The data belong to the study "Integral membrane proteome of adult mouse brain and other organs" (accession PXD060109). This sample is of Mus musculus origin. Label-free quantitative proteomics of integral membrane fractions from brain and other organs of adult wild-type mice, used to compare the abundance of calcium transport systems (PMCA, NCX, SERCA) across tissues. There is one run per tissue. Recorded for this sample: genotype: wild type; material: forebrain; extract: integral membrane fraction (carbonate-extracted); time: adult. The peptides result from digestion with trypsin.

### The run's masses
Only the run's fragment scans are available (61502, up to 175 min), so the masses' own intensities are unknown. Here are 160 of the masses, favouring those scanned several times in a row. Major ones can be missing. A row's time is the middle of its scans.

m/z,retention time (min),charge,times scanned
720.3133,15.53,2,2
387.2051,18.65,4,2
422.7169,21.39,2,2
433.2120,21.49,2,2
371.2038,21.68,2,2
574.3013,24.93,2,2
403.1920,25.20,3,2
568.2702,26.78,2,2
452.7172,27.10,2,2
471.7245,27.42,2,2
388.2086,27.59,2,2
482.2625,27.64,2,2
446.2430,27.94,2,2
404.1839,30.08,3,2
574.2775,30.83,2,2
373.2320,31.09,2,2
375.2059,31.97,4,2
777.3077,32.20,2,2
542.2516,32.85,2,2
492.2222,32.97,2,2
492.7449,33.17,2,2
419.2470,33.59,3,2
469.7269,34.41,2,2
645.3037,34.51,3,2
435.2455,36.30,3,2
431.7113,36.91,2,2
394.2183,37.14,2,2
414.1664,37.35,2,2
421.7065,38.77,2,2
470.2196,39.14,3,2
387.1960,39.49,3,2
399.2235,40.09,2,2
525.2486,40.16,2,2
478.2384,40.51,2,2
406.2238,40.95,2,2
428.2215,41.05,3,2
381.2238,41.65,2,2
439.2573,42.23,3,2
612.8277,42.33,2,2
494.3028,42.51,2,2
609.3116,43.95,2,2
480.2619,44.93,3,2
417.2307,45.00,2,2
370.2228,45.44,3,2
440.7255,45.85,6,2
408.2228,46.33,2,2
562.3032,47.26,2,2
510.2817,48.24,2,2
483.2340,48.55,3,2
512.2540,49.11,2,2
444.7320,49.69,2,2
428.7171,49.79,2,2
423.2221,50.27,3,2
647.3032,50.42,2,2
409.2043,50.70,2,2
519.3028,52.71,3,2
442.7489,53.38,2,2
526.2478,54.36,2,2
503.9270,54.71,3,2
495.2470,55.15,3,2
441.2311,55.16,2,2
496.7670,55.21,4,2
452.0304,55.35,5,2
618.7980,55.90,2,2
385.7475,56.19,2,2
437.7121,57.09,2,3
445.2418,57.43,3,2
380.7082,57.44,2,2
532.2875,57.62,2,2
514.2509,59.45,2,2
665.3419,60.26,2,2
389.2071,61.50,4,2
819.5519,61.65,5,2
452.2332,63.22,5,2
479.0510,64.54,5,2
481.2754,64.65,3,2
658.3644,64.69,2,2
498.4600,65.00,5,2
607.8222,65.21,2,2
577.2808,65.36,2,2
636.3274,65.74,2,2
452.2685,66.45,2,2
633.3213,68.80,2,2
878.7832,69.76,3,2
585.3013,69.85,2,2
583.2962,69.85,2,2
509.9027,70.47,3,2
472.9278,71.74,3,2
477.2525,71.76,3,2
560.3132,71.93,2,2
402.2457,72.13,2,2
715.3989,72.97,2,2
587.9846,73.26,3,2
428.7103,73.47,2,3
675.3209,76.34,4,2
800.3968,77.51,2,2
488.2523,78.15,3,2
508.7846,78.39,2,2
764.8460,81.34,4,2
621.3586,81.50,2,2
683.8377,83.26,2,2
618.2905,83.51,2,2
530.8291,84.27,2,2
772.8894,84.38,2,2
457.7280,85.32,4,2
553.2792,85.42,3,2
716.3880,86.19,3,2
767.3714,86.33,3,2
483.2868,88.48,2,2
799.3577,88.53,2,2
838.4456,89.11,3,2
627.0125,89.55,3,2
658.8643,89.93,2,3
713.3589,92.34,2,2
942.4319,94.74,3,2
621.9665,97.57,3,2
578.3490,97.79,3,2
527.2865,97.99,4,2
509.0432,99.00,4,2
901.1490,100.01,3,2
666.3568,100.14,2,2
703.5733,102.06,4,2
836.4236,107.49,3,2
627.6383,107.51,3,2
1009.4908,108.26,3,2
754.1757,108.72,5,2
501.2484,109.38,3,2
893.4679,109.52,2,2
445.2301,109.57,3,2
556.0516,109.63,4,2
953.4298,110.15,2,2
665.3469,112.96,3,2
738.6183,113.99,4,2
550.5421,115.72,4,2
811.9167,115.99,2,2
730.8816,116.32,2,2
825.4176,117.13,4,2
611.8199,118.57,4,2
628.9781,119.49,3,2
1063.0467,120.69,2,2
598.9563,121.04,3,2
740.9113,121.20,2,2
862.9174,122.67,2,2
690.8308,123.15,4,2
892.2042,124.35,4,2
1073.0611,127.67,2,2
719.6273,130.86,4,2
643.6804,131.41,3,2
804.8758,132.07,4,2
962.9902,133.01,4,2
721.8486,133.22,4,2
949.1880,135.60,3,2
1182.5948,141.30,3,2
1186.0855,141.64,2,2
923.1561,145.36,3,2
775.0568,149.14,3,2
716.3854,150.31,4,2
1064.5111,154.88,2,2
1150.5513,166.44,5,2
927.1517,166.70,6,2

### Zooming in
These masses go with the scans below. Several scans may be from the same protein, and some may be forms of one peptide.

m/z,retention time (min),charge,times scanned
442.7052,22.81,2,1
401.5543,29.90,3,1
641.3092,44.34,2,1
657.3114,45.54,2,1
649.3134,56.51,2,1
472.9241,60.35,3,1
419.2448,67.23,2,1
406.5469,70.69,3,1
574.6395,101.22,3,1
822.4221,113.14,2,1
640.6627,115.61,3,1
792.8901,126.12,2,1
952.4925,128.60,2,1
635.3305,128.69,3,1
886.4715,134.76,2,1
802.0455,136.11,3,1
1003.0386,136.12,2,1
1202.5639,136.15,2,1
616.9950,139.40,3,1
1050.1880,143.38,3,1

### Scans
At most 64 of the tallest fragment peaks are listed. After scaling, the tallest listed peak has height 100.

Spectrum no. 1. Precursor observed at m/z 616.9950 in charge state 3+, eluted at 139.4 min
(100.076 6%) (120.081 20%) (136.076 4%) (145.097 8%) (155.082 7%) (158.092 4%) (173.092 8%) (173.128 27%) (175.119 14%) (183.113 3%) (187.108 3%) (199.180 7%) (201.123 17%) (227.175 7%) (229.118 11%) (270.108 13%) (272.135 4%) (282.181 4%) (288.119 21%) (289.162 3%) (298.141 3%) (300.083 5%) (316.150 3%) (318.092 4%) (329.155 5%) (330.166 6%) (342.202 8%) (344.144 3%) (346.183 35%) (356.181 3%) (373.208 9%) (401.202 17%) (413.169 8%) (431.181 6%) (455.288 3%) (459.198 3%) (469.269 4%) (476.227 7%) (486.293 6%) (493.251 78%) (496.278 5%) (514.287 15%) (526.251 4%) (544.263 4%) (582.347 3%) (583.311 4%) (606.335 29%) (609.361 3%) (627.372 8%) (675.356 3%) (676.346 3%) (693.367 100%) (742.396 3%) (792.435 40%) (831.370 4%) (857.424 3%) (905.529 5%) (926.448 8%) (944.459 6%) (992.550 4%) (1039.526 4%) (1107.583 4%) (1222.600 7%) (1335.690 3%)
Ions assigned:
ion	m/z
y1	175.119
y2	289.162
y3	346.183
y4	493.251
y5	606.335
y6	693.367
y7	792.435
y9	992.550
y10	1107.583
y11	1222.600
y12	1335.690
b2	173.092
b3	288.119
b4	401.202
b5	514.287
b6	627.372
b7	742.396
b8	857.424
b9	944.459
y1-NH3	158.092
y2-NH3	272.135
y3-NH3	329.155
y4-NH3	476.227
y6-H2O	675.356
y6-NH3	676.346
b2-H2O	155.082
b3-H2O	270.108
b5-H2O	496.278
b6-H2O	609.361
b9-H2O	926.448
b10-H2O	1039.526
a2	145.097
a4	373.208
a5	486.293
internal SL-CO	173.128
internal SL-H2O	183.113
internal VS	187.108
internal LL-CO	199.180
internal SL	201.123
internal LL	227.175
internal DL	229.118
internal DSL-H2O	298.141
internal DDS-H2O	300.083
internal DSL	316.150
internal DDS	318.092
internal TDL	330.166
internal DLL	342.202
internal LDD	344.144
internal DLLL	455.288
imm F	120.081
Possible peptides:
* ATDLLLDDSLVSLFGNR	0.99

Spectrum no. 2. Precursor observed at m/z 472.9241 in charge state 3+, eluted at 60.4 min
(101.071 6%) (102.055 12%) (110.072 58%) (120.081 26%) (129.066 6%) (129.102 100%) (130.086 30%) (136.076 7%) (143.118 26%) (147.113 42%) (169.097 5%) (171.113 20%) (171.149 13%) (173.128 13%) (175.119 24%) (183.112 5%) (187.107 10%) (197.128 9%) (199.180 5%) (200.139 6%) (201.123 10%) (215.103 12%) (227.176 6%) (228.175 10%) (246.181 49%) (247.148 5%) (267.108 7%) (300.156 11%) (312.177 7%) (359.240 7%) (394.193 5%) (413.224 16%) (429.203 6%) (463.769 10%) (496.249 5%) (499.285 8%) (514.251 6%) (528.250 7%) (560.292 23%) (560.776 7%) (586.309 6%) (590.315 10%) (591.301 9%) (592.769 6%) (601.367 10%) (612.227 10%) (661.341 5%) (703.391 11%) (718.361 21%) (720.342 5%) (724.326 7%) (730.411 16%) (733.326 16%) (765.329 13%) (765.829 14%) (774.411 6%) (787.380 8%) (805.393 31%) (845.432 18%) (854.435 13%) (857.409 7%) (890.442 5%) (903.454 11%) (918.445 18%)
Ions assigned:
ion	m/z
y1	175.119
y2	312.177
y3	413.224
y4	560.292
y5	661.341
y6	718.361
y7	805.393
b2	200.139
b5	499.285
y7-H2O	787.380
y7-H2O++	394.193
b2-NH3	183.112
b3-H2O++	120.081
internal GLE	300.156
imm E	102.055
imm H	110.072
Possible peptides:
* AKGLEISGTFTHR	0.99

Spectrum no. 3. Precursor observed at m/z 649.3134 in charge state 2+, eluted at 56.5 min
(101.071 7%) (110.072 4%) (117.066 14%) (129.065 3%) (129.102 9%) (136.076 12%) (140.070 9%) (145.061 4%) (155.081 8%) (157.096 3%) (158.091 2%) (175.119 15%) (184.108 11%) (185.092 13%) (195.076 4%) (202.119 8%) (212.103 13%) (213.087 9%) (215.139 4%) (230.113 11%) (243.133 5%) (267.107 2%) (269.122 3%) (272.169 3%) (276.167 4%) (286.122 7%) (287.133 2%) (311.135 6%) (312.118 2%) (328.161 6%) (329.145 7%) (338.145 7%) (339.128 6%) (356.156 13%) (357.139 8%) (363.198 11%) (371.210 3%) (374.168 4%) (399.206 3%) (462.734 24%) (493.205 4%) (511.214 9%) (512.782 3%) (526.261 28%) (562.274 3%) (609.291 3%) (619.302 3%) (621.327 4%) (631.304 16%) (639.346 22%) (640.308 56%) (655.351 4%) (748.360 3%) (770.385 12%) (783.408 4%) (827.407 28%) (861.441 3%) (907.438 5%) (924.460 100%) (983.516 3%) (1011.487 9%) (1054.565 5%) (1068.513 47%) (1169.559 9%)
Ions assigned:
ion	m/z
y1	175.119
y2	276.167
y3	363.198
y4	526.261
y5	639.346
y6	770.385
y7	827.407
y8	924.460
y8++	462.734
y9	1011.487
y10	1068.513
y11	1169.559
b2	230.113
b3	287.133
b4	374.168
y1-NH3	158.091
y8-NH3	907.438
b2-H2O	212.103
b2-NH3	213.087
b3-H2O	269.122
b4-H2O	356.156
b4-NH3	357.139
b6-NH3	511.214
a1	101.071
a2	202.119
p-H2O++	640.308
internal GS-CO	117.066
internal GS	145.061
internal PG	155.081
internal SP-CO	157.096
internal SP	185.092
internal PGM	286.122
internal PGMI	399.206
imm Y	136.076
Possible peptides:
* QTGSPGMIYSTR	0.99

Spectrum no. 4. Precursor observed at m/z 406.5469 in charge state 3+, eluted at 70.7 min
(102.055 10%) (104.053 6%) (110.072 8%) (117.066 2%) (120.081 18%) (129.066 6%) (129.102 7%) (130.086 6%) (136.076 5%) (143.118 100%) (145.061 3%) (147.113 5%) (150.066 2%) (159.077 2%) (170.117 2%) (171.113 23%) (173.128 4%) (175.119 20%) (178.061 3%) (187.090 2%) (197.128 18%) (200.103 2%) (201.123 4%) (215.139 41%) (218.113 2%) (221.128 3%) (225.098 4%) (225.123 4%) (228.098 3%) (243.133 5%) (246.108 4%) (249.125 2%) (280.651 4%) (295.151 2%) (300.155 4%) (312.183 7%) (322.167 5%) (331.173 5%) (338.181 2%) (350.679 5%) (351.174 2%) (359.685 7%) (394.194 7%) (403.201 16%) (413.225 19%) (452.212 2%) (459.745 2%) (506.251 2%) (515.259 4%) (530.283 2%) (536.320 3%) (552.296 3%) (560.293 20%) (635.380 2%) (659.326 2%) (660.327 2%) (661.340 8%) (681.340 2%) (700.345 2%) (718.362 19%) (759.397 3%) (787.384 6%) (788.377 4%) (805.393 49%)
Relative to scan 2, the neutral mass is about 199.13 Da lighter. The peaks in common include that scan's y1, y3, y4, y5 and y6. Shifted by that mass: scan 2's b5 to 300.155 (b3 here).
Ions assigned:
ion	m/z
y1	175.119
y3	413.225
y4	560.293
y4++	280.651
y5	661.340
y5++	331.173
y6	718.362
y6++	359.685
y7++	403.201
y8++	459.745
b2	171.113
b3	300.155
y2-NH3	295.151
y5-H2O++	322.167
y6-H2O	700.345
y6-H2O++	350.679
y6-NH3++	351.174
y7-H2O++	394.194
y9-H2O++	515.259
a2	143.118
internal SG-CO	117.066
internal SG	145.061
internal GT	159.077
internal IS-CO	173.128
internal IS	201.123
internal LE-CO	215.139
internal TF-CO	221.128
internal LE-H2O	225.123
internal SGT-H2O	228.098
internal LE	243.133
internal SGT	246.108
internal TF	249.125
imm E	102.055
imm H	110.072
imm F	120.081
Possible peptides:
* GLEISGTFTHR	0.99

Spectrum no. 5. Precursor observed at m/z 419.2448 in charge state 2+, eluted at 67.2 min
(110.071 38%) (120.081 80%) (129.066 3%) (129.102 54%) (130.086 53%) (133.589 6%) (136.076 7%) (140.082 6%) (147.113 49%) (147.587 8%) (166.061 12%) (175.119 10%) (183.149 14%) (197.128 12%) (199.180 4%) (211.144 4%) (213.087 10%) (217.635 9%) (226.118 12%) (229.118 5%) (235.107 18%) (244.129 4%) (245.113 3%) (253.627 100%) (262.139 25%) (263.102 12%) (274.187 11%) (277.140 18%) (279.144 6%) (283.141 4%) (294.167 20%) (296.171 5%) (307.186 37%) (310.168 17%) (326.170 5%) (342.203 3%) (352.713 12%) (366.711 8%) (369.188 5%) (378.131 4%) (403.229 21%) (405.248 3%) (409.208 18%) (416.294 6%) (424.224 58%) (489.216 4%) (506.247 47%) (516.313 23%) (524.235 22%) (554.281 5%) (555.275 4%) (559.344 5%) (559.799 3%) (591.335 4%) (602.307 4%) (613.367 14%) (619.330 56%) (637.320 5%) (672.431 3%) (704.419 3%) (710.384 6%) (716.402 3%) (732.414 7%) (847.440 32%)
Ions assigned: nothing assigned
Possible peptides: not identified

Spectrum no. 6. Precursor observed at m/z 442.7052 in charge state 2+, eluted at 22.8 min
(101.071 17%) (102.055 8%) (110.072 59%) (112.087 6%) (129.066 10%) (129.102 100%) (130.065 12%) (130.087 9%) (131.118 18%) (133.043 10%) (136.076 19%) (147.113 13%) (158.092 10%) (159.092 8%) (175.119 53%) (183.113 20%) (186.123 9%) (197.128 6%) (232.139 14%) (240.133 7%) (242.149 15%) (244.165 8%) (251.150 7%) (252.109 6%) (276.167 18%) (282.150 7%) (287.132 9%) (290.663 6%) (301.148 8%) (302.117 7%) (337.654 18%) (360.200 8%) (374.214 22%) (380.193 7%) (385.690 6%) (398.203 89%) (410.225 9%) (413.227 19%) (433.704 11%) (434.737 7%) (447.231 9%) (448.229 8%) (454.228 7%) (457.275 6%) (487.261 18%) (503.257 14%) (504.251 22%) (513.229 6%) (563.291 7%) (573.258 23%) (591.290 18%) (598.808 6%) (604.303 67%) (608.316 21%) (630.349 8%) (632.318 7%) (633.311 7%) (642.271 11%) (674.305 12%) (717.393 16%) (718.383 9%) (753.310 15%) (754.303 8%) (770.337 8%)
Ions assigned:
ion	m/z
y1	175.119
y2	276.167
y3	413.227
y4	573.258
y4++	287.132
y5	674.305
y5++	337.654
y1-NH3	158.092
a2	183.113
p-H2O++	433.704
imm Q	101.071
imm H	110.072
imm R-NH3	112.087
imm C(cam)	133.043
Possible peptides:
* [Gln->pyro-Glu]-QVTC[Carbamidomethyl]HTR	0.99
Probably co-isolated: AKDWGSSSGSQGR, 3+, precursor 441.54. Ions: y2 232.139, y3 360.200, y4 447.231, y5 504.251, y6 591.290

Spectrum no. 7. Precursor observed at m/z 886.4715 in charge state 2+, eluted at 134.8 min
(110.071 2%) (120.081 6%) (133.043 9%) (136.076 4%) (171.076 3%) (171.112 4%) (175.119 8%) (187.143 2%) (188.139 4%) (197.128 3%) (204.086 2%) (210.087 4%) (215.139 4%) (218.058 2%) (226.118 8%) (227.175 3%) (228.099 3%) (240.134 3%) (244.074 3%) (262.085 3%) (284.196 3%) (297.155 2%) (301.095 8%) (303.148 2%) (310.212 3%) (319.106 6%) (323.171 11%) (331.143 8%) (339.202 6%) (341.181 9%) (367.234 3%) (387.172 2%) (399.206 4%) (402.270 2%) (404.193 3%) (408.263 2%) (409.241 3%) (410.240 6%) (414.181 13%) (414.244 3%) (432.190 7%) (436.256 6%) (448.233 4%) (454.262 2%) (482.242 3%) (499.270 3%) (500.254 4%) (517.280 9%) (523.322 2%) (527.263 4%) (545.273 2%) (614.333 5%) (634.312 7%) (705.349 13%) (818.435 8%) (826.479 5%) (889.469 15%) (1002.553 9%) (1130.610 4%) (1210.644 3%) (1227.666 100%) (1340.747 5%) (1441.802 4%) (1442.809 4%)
Ions assigned:
ion	m/z
y1	175.119
y3	448.233
y4	634.312
y5	705.349
y6	818.435
y7	889.469
y8	1002.553
y9	1130.610
y10	1227.666
y10++	614.333
y11	1340.747
y12	1441.802
b2	171.112
b3	331.143
b4	432.190
b5	545.273
y10-NH3	1210.644
b4-H2O	414.181
b5-H2O	527.263
a3	303.148
a4	404.193
a5	517.280
internal TL-CO	187.143
internal TL-H2O	197.128
internal TL	215.139
internal GC[Carbamidomethyl]	218.058
internal PQ	226.118
internal C[Carbamidomethyl]T-H2O	244.074
internal C[Carbamidomethyl]T	262.085
internal GC[Carbamidomethyl]T-H2O	301.095
internal GC[Carbamidomethyl]T	319.106
internal LPQ	339.202
internal PQLA	410.240
internal PQLAI	523.322
imm C(cam)	133.043
y12 iso1	1442.809
Possible peptides:
* LGC[Carbamidomethyl]TLPQLAIAWC[Carbamidomethyl]LR	0.99

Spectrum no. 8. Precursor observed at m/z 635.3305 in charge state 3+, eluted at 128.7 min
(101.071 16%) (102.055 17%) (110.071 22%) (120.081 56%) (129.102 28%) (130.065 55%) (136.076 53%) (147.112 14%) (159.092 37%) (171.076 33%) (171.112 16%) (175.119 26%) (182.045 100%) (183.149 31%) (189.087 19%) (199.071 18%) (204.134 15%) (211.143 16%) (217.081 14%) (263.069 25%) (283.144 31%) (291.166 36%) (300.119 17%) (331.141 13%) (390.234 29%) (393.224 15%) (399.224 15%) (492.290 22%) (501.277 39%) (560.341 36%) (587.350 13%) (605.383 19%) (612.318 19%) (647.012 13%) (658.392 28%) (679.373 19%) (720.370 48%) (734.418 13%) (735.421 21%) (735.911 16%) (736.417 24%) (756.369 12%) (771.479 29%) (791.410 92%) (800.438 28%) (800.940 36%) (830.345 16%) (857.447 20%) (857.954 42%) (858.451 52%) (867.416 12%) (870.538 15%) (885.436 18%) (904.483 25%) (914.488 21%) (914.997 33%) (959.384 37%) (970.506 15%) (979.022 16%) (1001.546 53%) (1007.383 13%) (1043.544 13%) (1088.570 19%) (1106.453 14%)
Ions assigned:
ion	m/z
y1	147.112
y2	204.134
y3	291.166
y4	390.234
y6	560.341
y7	720.370
y8	791.410
y9	904.483
y10	1001.546
y10++	501.277
y11	1088.570
b2	171.112
y1-H2O	129.102
b7-H2O	612.318
b9-H2O	885.436
internal C[Carbamidomethyl]GI	331.141
imm W	159.092
Possible peptides:
* IGVGAMTWSPLAC[Carbamidomethyl]GIVSGK	0.99

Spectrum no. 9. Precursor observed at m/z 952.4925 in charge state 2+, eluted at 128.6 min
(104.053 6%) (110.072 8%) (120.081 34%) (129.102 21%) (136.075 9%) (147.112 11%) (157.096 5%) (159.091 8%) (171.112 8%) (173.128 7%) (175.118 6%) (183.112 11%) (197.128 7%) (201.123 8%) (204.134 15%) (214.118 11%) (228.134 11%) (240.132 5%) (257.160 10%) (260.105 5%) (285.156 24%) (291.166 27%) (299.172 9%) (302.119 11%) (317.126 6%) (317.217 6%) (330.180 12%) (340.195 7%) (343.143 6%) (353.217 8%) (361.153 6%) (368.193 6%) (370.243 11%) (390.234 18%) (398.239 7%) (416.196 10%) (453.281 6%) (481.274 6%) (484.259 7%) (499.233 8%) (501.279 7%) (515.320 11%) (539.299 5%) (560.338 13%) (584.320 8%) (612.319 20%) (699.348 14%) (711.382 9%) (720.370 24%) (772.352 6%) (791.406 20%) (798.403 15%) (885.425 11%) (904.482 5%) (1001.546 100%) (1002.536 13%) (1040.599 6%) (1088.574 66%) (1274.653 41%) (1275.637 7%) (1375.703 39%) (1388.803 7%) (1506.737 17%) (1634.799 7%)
The same neutral mass as scan 8, in a different charge state and at about the same time. The peaks in common include scan 8's y4, y6, y7, y8, y9, y10, y10++ and y11.
Ions assigned:
ion	m/z
y1	147.112
y2	204.134
y3	291.166
y4	390.234
y6	560.338
y7	720.370
y8	791.406
y9	904.482
y10	1001.546
y10++	501.279
y11	1088.574
y12	1274.653
y13	1375.703
y14	1506.737
y16	1634.799
b2	171.112
b5	398.239
y1-H2O	129.102
b7-H2O	612.319
b8-H2O	798.403
b9-H2O	885.425
a5	370.243
internal GV	157.096
internal GVG	214.118
internal VGA	228.134
internal GAM	260.105
internal GVGA	285.156
internal GAMT	361.153
internal PLAC[Carbamidomethyl]G	499.233
imm M	104.053
imm W	159.091
Possible peptides:
* IGVGAMTWSPLAC[Carbamidomethyl]GIVSGK	0.99

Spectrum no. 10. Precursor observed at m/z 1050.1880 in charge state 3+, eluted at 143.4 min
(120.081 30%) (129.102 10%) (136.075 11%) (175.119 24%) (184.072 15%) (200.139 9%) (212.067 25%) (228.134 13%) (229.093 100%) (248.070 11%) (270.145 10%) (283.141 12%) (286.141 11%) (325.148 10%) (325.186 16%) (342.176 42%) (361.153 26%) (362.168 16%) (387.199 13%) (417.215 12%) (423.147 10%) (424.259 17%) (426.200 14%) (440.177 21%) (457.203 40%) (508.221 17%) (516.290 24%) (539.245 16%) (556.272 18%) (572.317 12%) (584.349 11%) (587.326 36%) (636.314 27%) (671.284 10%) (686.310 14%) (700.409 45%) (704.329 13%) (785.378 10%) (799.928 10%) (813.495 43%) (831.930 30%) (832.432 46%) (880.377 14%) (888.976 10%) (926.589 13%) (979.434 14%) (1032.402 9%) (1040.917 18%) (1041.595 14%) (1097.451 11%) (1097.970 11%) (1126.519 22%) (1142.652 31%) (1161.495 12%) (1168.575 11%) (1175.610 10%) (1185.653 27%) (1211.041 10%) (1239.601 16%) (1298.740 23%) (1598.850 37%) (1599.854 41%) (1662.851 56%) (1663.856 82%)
Ions assigned:
ion	m/z
y1	175.119
y5	636.314
y7	880.377
y9	1126.519
y10	1239.601
y14	1662.851
y14++	831.930
b2	229.093
b3	342.176
b4	457.203
b5	556.272
y3-CH4SO	387.199
y5-CH4SO	572.317
y10-CH4SO	1175.610
y14-CH4SO	1598.850
y14-CH4SO++	799.928
b2-NH3	212.067
b3-NH3	325.148
b4-NH3	440.177
b5-NH3	539.245
b6-NH3	686.310
internal PLN	325.186
internal SC[Carbamidomethyl]L	361.153
internal DVF	362.168
internal FSC[Carbamidomethyl]L	508.221
imm F	120.081
imm Y	136.075
y14++ iso1	832.432
y14-CH4SO iso1	1599.854
y14 iso1	1663.856
Possible peptides:
* NNIDVFYFSC[Carbamidomethyl]LIPLNVLFVEDGKM[Oxidation]ER	0.90

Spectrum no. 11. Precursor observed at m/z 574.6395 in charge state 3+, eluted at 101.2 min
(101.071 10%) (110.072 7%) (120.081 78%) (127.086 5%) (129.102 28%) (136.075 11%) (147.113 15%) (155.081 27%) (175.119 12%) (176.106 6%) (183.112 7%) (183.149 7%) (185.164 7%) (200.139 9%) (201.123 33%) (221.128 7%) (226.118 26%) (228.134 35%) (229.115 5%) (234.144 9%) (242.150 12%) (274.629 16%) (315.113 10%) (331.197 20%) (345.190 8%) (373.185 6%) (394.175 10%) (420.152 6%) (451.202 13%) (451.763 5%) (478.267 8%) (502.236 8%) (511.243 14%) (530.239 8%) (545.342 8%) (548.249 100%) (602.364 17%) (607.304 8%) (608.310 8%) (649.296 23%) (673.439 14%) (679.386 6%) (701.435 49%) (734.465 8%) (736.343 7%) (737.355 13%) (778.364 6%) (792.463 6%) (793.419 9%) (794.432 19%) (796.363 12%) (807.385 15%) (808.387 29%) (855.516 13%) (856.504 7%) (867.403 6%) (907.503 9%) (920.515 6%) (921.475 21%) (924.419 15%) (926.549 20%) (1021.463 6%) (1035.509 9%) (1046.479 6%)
Ions assigned:
ion	m/z
y1	147.113
y2	234.144
y3	394.175
y4	451.202
y5	548.249
y5++	274.629
y6	649.296
y7	796.363
y8	867.403
y9	924.419
y10	1021.463
y10++	511.243
b5	545.342
b6	602.364
b7	701.435
b9	855.516
b10	926.549
y1-H2O	129.102
y5-H2O	530.239
y7-H2O	778.364
y10-H2O++	502.236
a7	673.439
internal PG-CO	127.086
internal PG	155.081
internal PGA	226.118
internal PGC[Carbamidomethyl]	315.113
internal PGAF	373.185
imm F	120.081
Possible peptides:
* KGVLFGVPGAFTPGC[Carbamidomethyl]SK	0.99

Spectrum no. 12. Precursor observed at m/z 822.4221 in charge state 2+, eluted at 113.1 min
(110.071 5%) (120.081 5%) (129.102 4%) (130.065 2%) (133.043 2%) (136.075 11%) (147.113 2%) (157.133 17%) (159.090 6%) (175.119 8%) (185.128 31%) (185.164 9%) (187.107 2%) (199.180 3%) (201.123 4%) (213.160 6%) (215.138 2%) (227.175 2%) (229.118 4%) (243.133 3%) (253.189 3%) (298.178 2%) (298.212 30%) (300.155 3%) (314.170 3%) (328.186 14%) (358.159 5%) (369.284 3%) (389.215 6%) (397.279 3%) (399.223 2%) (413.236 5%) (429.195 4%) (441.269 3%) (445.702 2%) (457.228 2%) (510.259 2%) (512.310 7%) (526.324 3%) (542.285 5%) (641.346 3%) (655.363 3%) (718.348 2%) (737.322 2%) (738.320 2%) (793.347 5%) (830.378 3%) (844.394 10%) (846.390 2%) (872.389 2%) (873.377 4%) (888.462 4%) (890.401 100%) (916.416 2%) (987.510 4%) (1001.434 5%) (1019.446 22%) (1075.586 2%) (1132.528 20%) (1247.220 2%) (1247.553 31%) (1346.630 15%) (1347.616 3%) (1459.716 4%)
Ions assigned: nothing assigned
Possible peptides: no confident match

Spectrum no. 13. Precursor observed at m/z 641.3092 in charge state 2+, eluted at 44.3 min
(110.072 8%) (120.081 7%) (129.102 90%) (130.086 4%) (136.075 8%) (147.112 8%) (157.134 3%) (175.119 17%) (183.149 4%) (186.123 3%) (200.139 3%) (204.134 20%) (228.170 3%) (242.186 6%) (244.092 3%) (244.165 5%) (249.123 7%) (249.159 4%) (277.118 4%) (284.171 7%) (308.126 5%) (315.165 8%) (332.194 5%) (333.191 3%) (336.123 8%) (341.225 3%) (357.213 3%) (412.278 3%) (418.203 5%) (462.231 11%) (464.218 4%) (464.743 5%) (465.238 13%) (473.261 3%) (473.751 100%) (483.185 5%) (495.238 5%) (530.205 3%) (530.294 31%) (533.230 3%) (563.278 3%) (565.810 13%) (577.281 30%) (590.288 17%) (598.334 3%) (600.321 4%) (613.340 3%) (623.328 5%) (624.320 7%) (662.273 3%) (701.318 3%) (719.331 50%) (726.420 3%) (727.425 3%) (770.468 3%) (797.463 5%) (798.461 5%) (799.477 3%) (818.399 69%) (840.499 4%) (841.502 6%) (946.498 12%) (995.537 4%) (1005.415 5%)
Ions assigned:
ion	m/z
y1	175.119
y4	462.231
y5	590.288
y6	719.331
y7	818.399
y8	946.498
y8++	473.751
y9++	530.294
y10++	565.810
b3	336.123
b4	464.218
y6-H2O	701.318
y8-H2O++	464.743
y8-NH3++	465.238
a3	308.126
internal KV	228.170
internal IK	242.186
internal KVE	357.213
Possible peptides:
* C[Trioxidation]AIKVEQSAER	0.90

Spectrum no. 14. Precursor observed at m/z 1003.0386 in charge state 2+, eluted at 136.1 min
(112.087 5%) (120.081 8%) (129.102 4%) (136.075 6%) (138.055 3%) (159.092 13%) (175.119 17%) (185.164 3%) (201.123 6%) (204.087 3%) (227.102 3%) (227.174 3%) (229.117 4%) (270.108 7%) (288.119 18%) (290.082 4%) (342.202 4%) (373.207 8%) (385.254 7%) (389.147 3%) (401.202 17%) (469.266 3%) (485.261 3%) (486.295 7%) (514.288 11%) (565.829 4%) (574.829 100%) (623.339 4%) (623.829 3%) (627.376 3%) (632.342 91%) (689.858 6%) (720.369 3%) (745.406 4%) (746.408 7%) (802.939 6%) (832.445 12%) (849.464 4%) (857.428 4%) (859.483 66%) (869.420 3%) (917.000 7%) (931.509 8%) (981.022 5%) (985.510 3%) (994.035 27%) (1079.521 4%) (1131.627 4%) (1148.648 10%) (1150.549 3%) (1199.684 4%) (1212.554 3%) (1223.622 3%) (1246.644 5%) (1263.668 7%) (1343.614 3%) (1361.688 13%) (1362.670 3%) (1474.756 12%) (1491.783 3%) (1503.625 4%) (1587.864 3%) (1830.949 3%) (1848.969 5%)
Compared with scan 1, this peptide measures about 156.10 Da heavier. Recurring here: scan 1's b3, b4, b5, b6, b8 and y1. Shifted by that mass: scan 1's y6 to 849.464 (y7 here), y9 to 1148.648 (y10 here), y10 to 1263.668 (y11 here), y12 to 1491.783 (y13 here).
Ions assigned:
ion	m/z
y1	175.119
y7	849.464
y10	1148.648
y10++	574.829
y11	1263.668
y11++	632.342
y12++	689.858
y13	1491.783
y13++	746.408
y14++	802.939
y15++	859.483
y16++	917.000
b3	288.119
b4	401.202
b5	514.288
b6	627.376
b8	857.428
b17	1830.949
y4-NH3	485.261
y6-NH3	745.406
y7-NH3	832.445
y8-NH3	931.509
y10-NH3	1131.627
y10-H2O++	565.829
y11-NH3	1246.644
y11-H2O++	623.339
y11-NH3++	623.829
y12-NH3	1361.688
y13-NH3	1474.756
y14-NH3	1587.864
b3-H2O	270.108
a4	373.207
a5	486.295
p-H2O++	994.035
internal SL	201.123
internal LL	227.174
internal DL	229.117
internal DLL	342.202
imm R-NH3	112.087
imm F	120.081
Possible peptides:
* ATDLLLDDSLVSLFGNRR	0.99

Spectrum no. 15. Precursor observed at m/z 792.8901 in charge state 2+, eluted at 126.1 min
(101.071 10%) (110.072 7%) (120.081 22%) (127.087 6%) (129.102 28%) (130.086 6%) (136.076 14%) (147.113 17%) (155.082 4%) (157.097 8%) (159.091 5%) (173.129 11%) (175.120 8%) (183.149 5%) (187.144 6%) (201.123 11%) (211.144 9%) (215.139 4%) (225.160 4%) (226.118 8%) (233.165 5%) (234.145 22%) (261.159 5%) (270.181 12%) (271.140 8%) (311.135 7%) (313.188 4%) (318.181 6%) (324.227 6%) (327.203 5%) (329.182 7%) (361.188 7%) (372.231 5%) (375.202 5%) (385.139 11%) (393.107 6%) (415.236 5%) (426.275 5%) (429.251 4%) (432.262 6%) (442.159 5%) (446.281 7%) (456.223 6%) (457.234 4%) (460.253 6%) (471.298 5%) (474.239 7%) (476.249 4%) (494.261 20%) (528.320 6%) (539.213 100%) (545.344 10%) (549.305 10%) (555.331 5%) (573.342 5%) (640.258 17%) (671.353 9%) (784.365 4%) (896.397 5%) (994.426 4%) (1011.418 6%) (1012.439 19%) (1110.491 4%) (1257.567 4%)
Ions assigned:
ion	m/z
y1	147.113
y2	234.145
y3	385.139
y4	442.159
y5	539.213
y6	640.258
y10	1012.439
b2	157.097
b3	270.181
b6	573.342
y1-NH3	130.086
y10-H2O	994.426
b6-H2O	555.331
a2	129.102
a6	545.344
internal PG-CO	127.087
internal PG	155.082
internal PGA	226.118
internal LF-CO	233.165
internal LF	261.159
internal LFG	318.181
internal PGC[Trioxidation]S	393.107
imm F	120.081
Possible peptides:
* GVLFGVPGAFTPGC[Trioxidation]SK	0.90

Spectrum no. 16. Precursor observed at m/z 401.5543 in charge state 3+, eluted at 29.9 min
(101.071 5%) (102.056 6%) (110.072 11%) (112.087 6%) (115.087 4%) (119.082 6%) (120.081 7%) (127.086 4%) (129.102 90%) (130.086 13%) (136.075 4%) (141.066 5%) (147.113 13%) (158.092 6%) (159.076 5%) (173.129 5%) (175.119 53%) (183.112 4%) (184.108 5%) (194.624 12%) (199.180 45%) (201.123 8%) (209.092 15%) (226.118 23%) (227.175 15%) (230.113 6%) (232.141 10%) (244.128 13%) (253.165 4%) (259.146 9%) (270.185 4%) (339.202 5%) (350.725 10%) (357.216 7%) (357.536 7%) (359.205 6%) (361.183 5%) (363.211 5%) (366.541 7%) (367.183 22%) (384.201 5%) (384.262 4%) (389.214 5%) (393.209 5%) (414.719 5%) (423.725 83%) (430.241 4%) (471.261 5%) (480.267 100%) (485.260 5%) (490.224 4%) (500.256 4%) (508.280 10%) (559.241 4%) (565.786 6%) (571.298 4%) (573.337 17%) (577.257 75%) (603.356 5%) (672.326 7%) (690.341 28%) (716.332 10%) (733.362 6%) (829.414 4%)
Ions assigned:
ion	m/z
y1	175.119
y3++	194.624
y4++	259.146
y6	733.362
y6++	367.183
y7++	423.725
y8++	480.267
y9+++	363.211
b2	244.128
b3	357.216
y1-NH3	158.092
y4-NH3	500.256
y6-NH3	716.332
y7-NH3	829.414
y7-H2O++	414.719
y8-H2O++	471.261
b2-H2O	226.118
b3-H2O	339.202
internal LS-CO	173.129
internal LS-H2O	183.112
internal IL-CO	199.180
internal LS	201.123
internal IL	227.175
imm E	102.056
imm R-NH3	112.087
Possible peptides:
* DKILSEEGRR	0.99

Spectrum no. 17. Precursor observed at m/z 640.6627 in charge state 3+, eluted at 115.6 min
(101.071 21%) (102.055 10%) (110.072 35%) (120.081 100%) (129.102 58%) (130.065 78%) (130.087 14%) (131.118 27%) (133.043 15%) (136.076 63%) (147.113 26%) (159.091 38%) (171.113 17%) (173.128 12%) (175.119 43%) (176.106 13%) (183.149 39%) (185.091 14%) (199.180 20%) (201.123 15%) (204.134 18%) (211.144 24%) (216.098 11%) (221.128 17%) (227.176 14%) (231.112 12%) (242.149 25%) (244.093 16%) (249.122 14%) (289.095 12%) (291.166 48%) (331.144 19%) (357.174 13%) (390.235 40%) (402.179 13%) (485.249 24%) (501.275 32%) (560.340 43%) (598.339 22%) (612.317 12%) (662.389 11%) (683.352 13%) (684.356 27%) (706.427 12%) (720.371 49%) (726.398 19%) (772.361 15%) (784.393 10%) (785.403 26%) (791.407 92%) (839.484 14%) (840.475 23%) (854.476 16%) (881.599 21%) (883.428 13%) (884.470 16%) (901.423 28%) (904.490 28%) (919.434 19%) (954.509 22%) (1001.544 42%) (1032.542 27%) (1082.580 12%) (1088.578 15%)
Compared with scan 9, this peptide measures about 16.00 Da heavier. The peaks in common include that scan's y4, y6, y7, y8, y9, y10, y10++ and y11.
Ions assigned:
ion	m/z
y1	147.113
y2	204.134
y3	291.166
y4	390.235
y6	560.340
y7	720.371
y8	791.407
y9	904.490
y10	1001.544
y10++	501.275
y11	1088.578
b2	171.113
b9	919.434
y1-H2O	129.102
y1-NH3	130.087
b9-H2O	901.423
internal AC[Carbamidomethyl]G	289.095
internal C[Carbamidomethyl]GI	331.144
internal LAC[Carbamidomethyl]G	402.179
internal PLAC[Carbamidomethyl]GI	612.317
imm C(cam)	133.043
imm W	159.091
Possible peptides:
* IGVGAM[Oxidation]TWSPLAC[Carbamidomethyl]GIVSGK	0.98
Probably co-isolated: QQYEQC[Carbamidomethyl]MDLQLFYR, 3+, precursor 641.29. Ions: y1 175.119, y3 485.249, y4 598.339, y5 726.398, y7 954.509

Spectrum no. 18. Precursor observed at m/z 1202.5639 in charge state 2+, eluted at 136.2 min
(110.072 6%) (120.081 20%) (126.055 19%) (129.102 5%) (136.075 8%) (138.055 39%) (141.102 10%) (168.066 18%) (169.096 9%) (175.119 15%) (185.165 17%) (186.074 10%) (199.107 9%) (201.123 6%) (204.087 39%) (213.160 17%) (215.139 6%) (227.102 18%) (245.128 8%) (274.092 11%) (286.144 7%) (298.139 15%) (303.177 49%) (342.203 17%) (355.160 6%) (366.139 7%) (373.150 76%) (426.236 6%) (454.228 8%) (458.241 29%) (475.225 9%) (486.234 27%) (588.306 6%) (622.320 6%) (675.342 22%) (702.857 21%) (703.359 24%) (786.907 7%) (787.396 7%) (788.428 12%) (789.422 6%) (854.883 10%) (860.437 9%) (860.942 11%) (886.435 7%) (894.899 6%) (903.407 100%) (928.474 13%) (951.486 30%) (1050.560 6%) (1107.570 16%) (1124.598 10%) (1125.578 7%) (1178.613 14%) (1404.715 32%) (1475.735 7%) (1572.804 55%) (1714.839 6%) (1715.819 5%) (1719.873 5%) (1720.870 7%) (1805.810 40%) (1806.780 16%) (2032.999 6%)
Ions assigned:
ion	m/z
y1	175.119
y2	303.177
y13++	854.883
y14	1805.810
y14++	903.407
b3	373.150
b4	486.234
y14-NH3++	894.899
a4	458.241
imm H	110.072
imm F	120.081
imm Y	136.075
Possible peptides:
* [Gln->pyro-Glu]-QFNLIPPIC[Carbamidomethyl]EQAEYHMFQR	0.90
Probably co-isolated: VLEVDSERPVTC[Carbamidomethyl]TLDGLFPAPEAGVYLSLGDQR, 3+, precursor 1201.94. Ions: b2 213.160, b3 342.203, y4 475.225, y5 588.306, y6 675.342, y7 788.428, b8 928.474, y8 951.486, y9 1050.560, b10 1124.598, y11 1178.613, y13 1404.715, y15 1572.804, b15 1714.839, y16 1719.873

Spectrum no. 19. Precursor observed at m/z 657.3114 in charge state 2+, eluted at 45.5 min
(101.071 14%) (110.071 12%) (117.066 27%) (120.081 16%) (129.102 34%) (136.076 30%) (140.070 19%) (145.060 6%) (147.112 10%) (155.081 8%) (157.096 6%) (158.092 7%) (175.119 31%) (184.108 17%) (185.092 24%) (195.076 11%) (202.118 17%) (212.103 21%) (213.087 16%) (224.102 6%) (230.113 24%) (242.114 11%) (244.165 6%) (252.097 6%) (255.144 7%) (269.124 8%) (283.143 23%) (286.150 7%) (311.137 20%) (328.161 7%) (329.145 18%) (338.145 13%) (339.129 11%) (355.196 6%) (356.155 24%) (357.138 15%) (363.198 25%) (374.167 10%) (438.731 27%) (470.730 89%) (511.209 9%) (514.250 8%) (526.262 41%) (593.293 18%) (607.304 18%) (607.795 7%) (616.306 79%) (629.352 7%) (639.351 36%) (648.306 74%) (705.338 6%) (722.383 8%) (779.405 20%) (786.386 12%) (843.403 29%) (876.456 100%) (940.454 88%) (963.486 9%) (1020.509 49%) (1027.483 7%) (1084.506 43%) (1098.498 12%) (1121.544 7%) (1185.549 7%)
Against scan 3, the neutral mass is about 16.00 Da heavier. The peaks in common include that scan's b2, b4, y1, y3, y4 and y5. Shifted by that mass, divided by the ion's charge: scan 3's y6 to 786.386, y7 to 843.403, y8 to 940.454, y8++ to 470.730, y9 to 1027.483.
Ions assigned:
ion	m/z
y1	175.119
y3	363.198
y4	526.262
y5	639.351
y6	786.386
y7	843.403
y8	940.454
y8++	470.730
y9	1027.483
y9++	514.250
y10	1084.506
y11	1185.549
b2	230.113
b4	374.167
y1-NH3	158.092
y6-CH4SO	722.383
y7-CH4SO	779.405
y8-CH4SO	876.456
y8-CH4SO++	438.731
y9-CH4SO	963.486
y10-CH4SO	1020.509
b2-H2O	212.103
b2-NH3	213.087
b3-H2O	269.124
b4-H2O	356.155
b4-NH3	357.138
b6-NH3	511.209
a1	101.071
a2	202.118
p-H2O++	648.306
internal GS-CO	117.066
internal GS	145.060
internal PG	155.081
internal SP-CO	157.096
internal SP	185.092
internal GSP-H2O	224.102
internal GSP	242.114
imm Y	136.076
Possible peptides:
* QTGSPGM[Oxidation]IYSTR	0.99

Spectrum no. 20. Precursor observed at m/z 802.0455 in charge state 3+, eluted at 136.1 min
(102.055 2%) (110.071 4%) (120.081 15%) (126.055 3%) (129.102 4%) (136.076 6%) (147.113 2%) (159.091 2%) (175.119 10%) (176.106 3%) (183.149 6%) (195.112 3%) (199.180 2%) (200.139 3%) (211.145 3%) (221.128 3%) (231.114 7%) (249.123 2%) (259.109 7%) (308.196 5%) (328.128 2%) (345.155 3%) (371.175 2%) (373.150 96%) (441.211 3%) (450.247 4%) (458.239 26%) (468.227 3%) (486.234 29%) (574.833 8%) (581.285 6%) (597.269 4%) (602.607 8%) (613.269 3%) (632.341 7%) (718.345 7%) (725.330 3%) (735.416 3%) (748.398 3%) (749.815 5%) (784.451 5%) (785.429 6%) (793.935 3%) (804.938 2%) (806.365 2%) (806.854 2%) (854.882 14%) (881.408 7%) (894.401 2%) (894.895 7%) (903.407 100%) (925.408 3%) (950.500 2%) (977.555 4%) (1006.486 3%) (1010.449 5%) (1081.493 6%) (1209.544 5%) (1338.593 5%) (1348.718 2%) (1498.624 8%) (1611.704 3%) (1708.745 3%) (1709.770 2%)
Same neutral mass as scan 18, in a different charge state and at about the same time. Shared peaks include that scan's b3, b4, y1, y13++ and y14++.
Ions assigned:
ion	m/z
y1	175.119
y3	450.247
y4	581.285
y5	718.345
y6	881.408
y6++	441.211
y7	1010.449
y8	1081.493
y9	1209.544
y10	1338.593
y11	1498.624
y11++	749.815
y12	1611.704
y12++	806.365
y13	1708.745
y13++	854.882
y14++	903.407
b2	259.109
b3	373.150
b4	486.234
y14-H2O++	894.401
y14-NH3++	894.895
b4-H2O	468.227
a2	231.114
a3	345.155
a4	458.239
internal IP-CO	183.149
internal PP	195.112
internal IP	211.145
internal IPP	308.196
internal PIC[Carbamidomethyl]	371.175
internal PPIC[Carbamidomethyl]E	597.269
internal PPIC[Carbamidomethyl]EQ	725.330
imm E	102.055
imm H	110.071
imm F	120.081
imm Y	136.076
Possible peptides:
* [Gln->pyro-Glu]-QFNLIPPIC[Carbamidomethyl]EQAEYHMFQR	0.99

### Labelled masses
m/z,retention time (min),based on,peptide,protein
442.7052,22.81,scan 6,[Gln->pyro-Glu]-QVTC[Carbamidomethyl]HTR,Usp30
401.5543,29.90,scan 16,DKILSEEGRR,Kcnab2
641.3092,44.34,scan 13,C[Trioxidation]AIKVEQSAER,Ap2b1 (or a close relative)
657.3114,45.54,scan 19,QTGSPGM[Oxidation]IYSTR,Kcnab2
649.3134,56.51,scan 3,QTGSPGMIYSTR,Kcnab2
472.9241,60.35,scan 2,AKGLEISGTFTHR,Ap2b1
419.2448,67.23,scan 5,unlabelled,-
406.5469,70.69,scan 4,GLEISGTFTHR,Ap2b1
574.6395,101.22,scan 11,KGVLFGVPGAFTPGC[Carbamidomethyl]SK,Prdx5
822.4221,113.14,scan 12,unlabelled,-
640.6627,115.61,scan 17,IGVGAM[Oxidation]TWSPLAC[Carbamidomethyl]GIVSGK,Kcnab2
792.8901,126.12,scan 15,GVLFGVPGAFTPGC[Trioxidation]SK,Prdx5
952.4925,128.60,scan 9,IGVGAMTWSPLAC[Carbamidomethyl]GIVSGK,Kcnab2
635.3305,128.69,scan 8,IGVGAMTWSPLAC[Carbamidomethyl]GIVSGK,Kcnab2
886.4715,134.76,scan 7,LGC[Carbamidomethyl]TLPQLAIAWC[Carbamidomethyl]LR,Kcnab2
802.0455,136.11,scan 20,[Gln->pyro-Glu]-QFNLIPPIC[Carbamidomethyl]EQAEYHMFQR,Kcnab2
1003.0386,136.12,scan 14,ATDLLLDDSLVSLFGNRR,Prdx5
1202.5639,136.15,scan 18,[Gln->pyro-Glu]-QFNLIPPIC[Carbamidomethyl]EQAEYHMFQR,Kcnab2
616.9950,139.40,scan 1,ATDLLLDDSLVSLFGNR,Prdx5
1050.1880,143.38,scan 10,NNIDVFYFSC[Carbamidomethyl]LIPLNVLFVEDGKM[Oxidation]ER,Ap2b1

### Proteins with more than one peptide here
- Scans 1, 11, 14 and 15: 4 peptides of Peroxiredoxin-5, mitochondrial (Prdx5, P99029). These scans cover residues 82-98 and 156-173 of its 210 residues.
- Scans 2, 4, 10 and 13: 4 peptides of AP-2 complex subunit beta (Ap2b1, Q9DBG3). These scans cover residues 380-390, 720-732 and 809-834 of its 937 residues. 1 of the peptides could also come from a close relative.
- Scans 3, 7, 8, 9, 16, 17, 18, 19 and 20: 5 peptides of Voltage-gated potassium channel subunit beta-2 (Kcnab2, P62482). These scans cover residues 17-28, 204-222, 236-254, 275-284 and 299-313 of its 367 residues.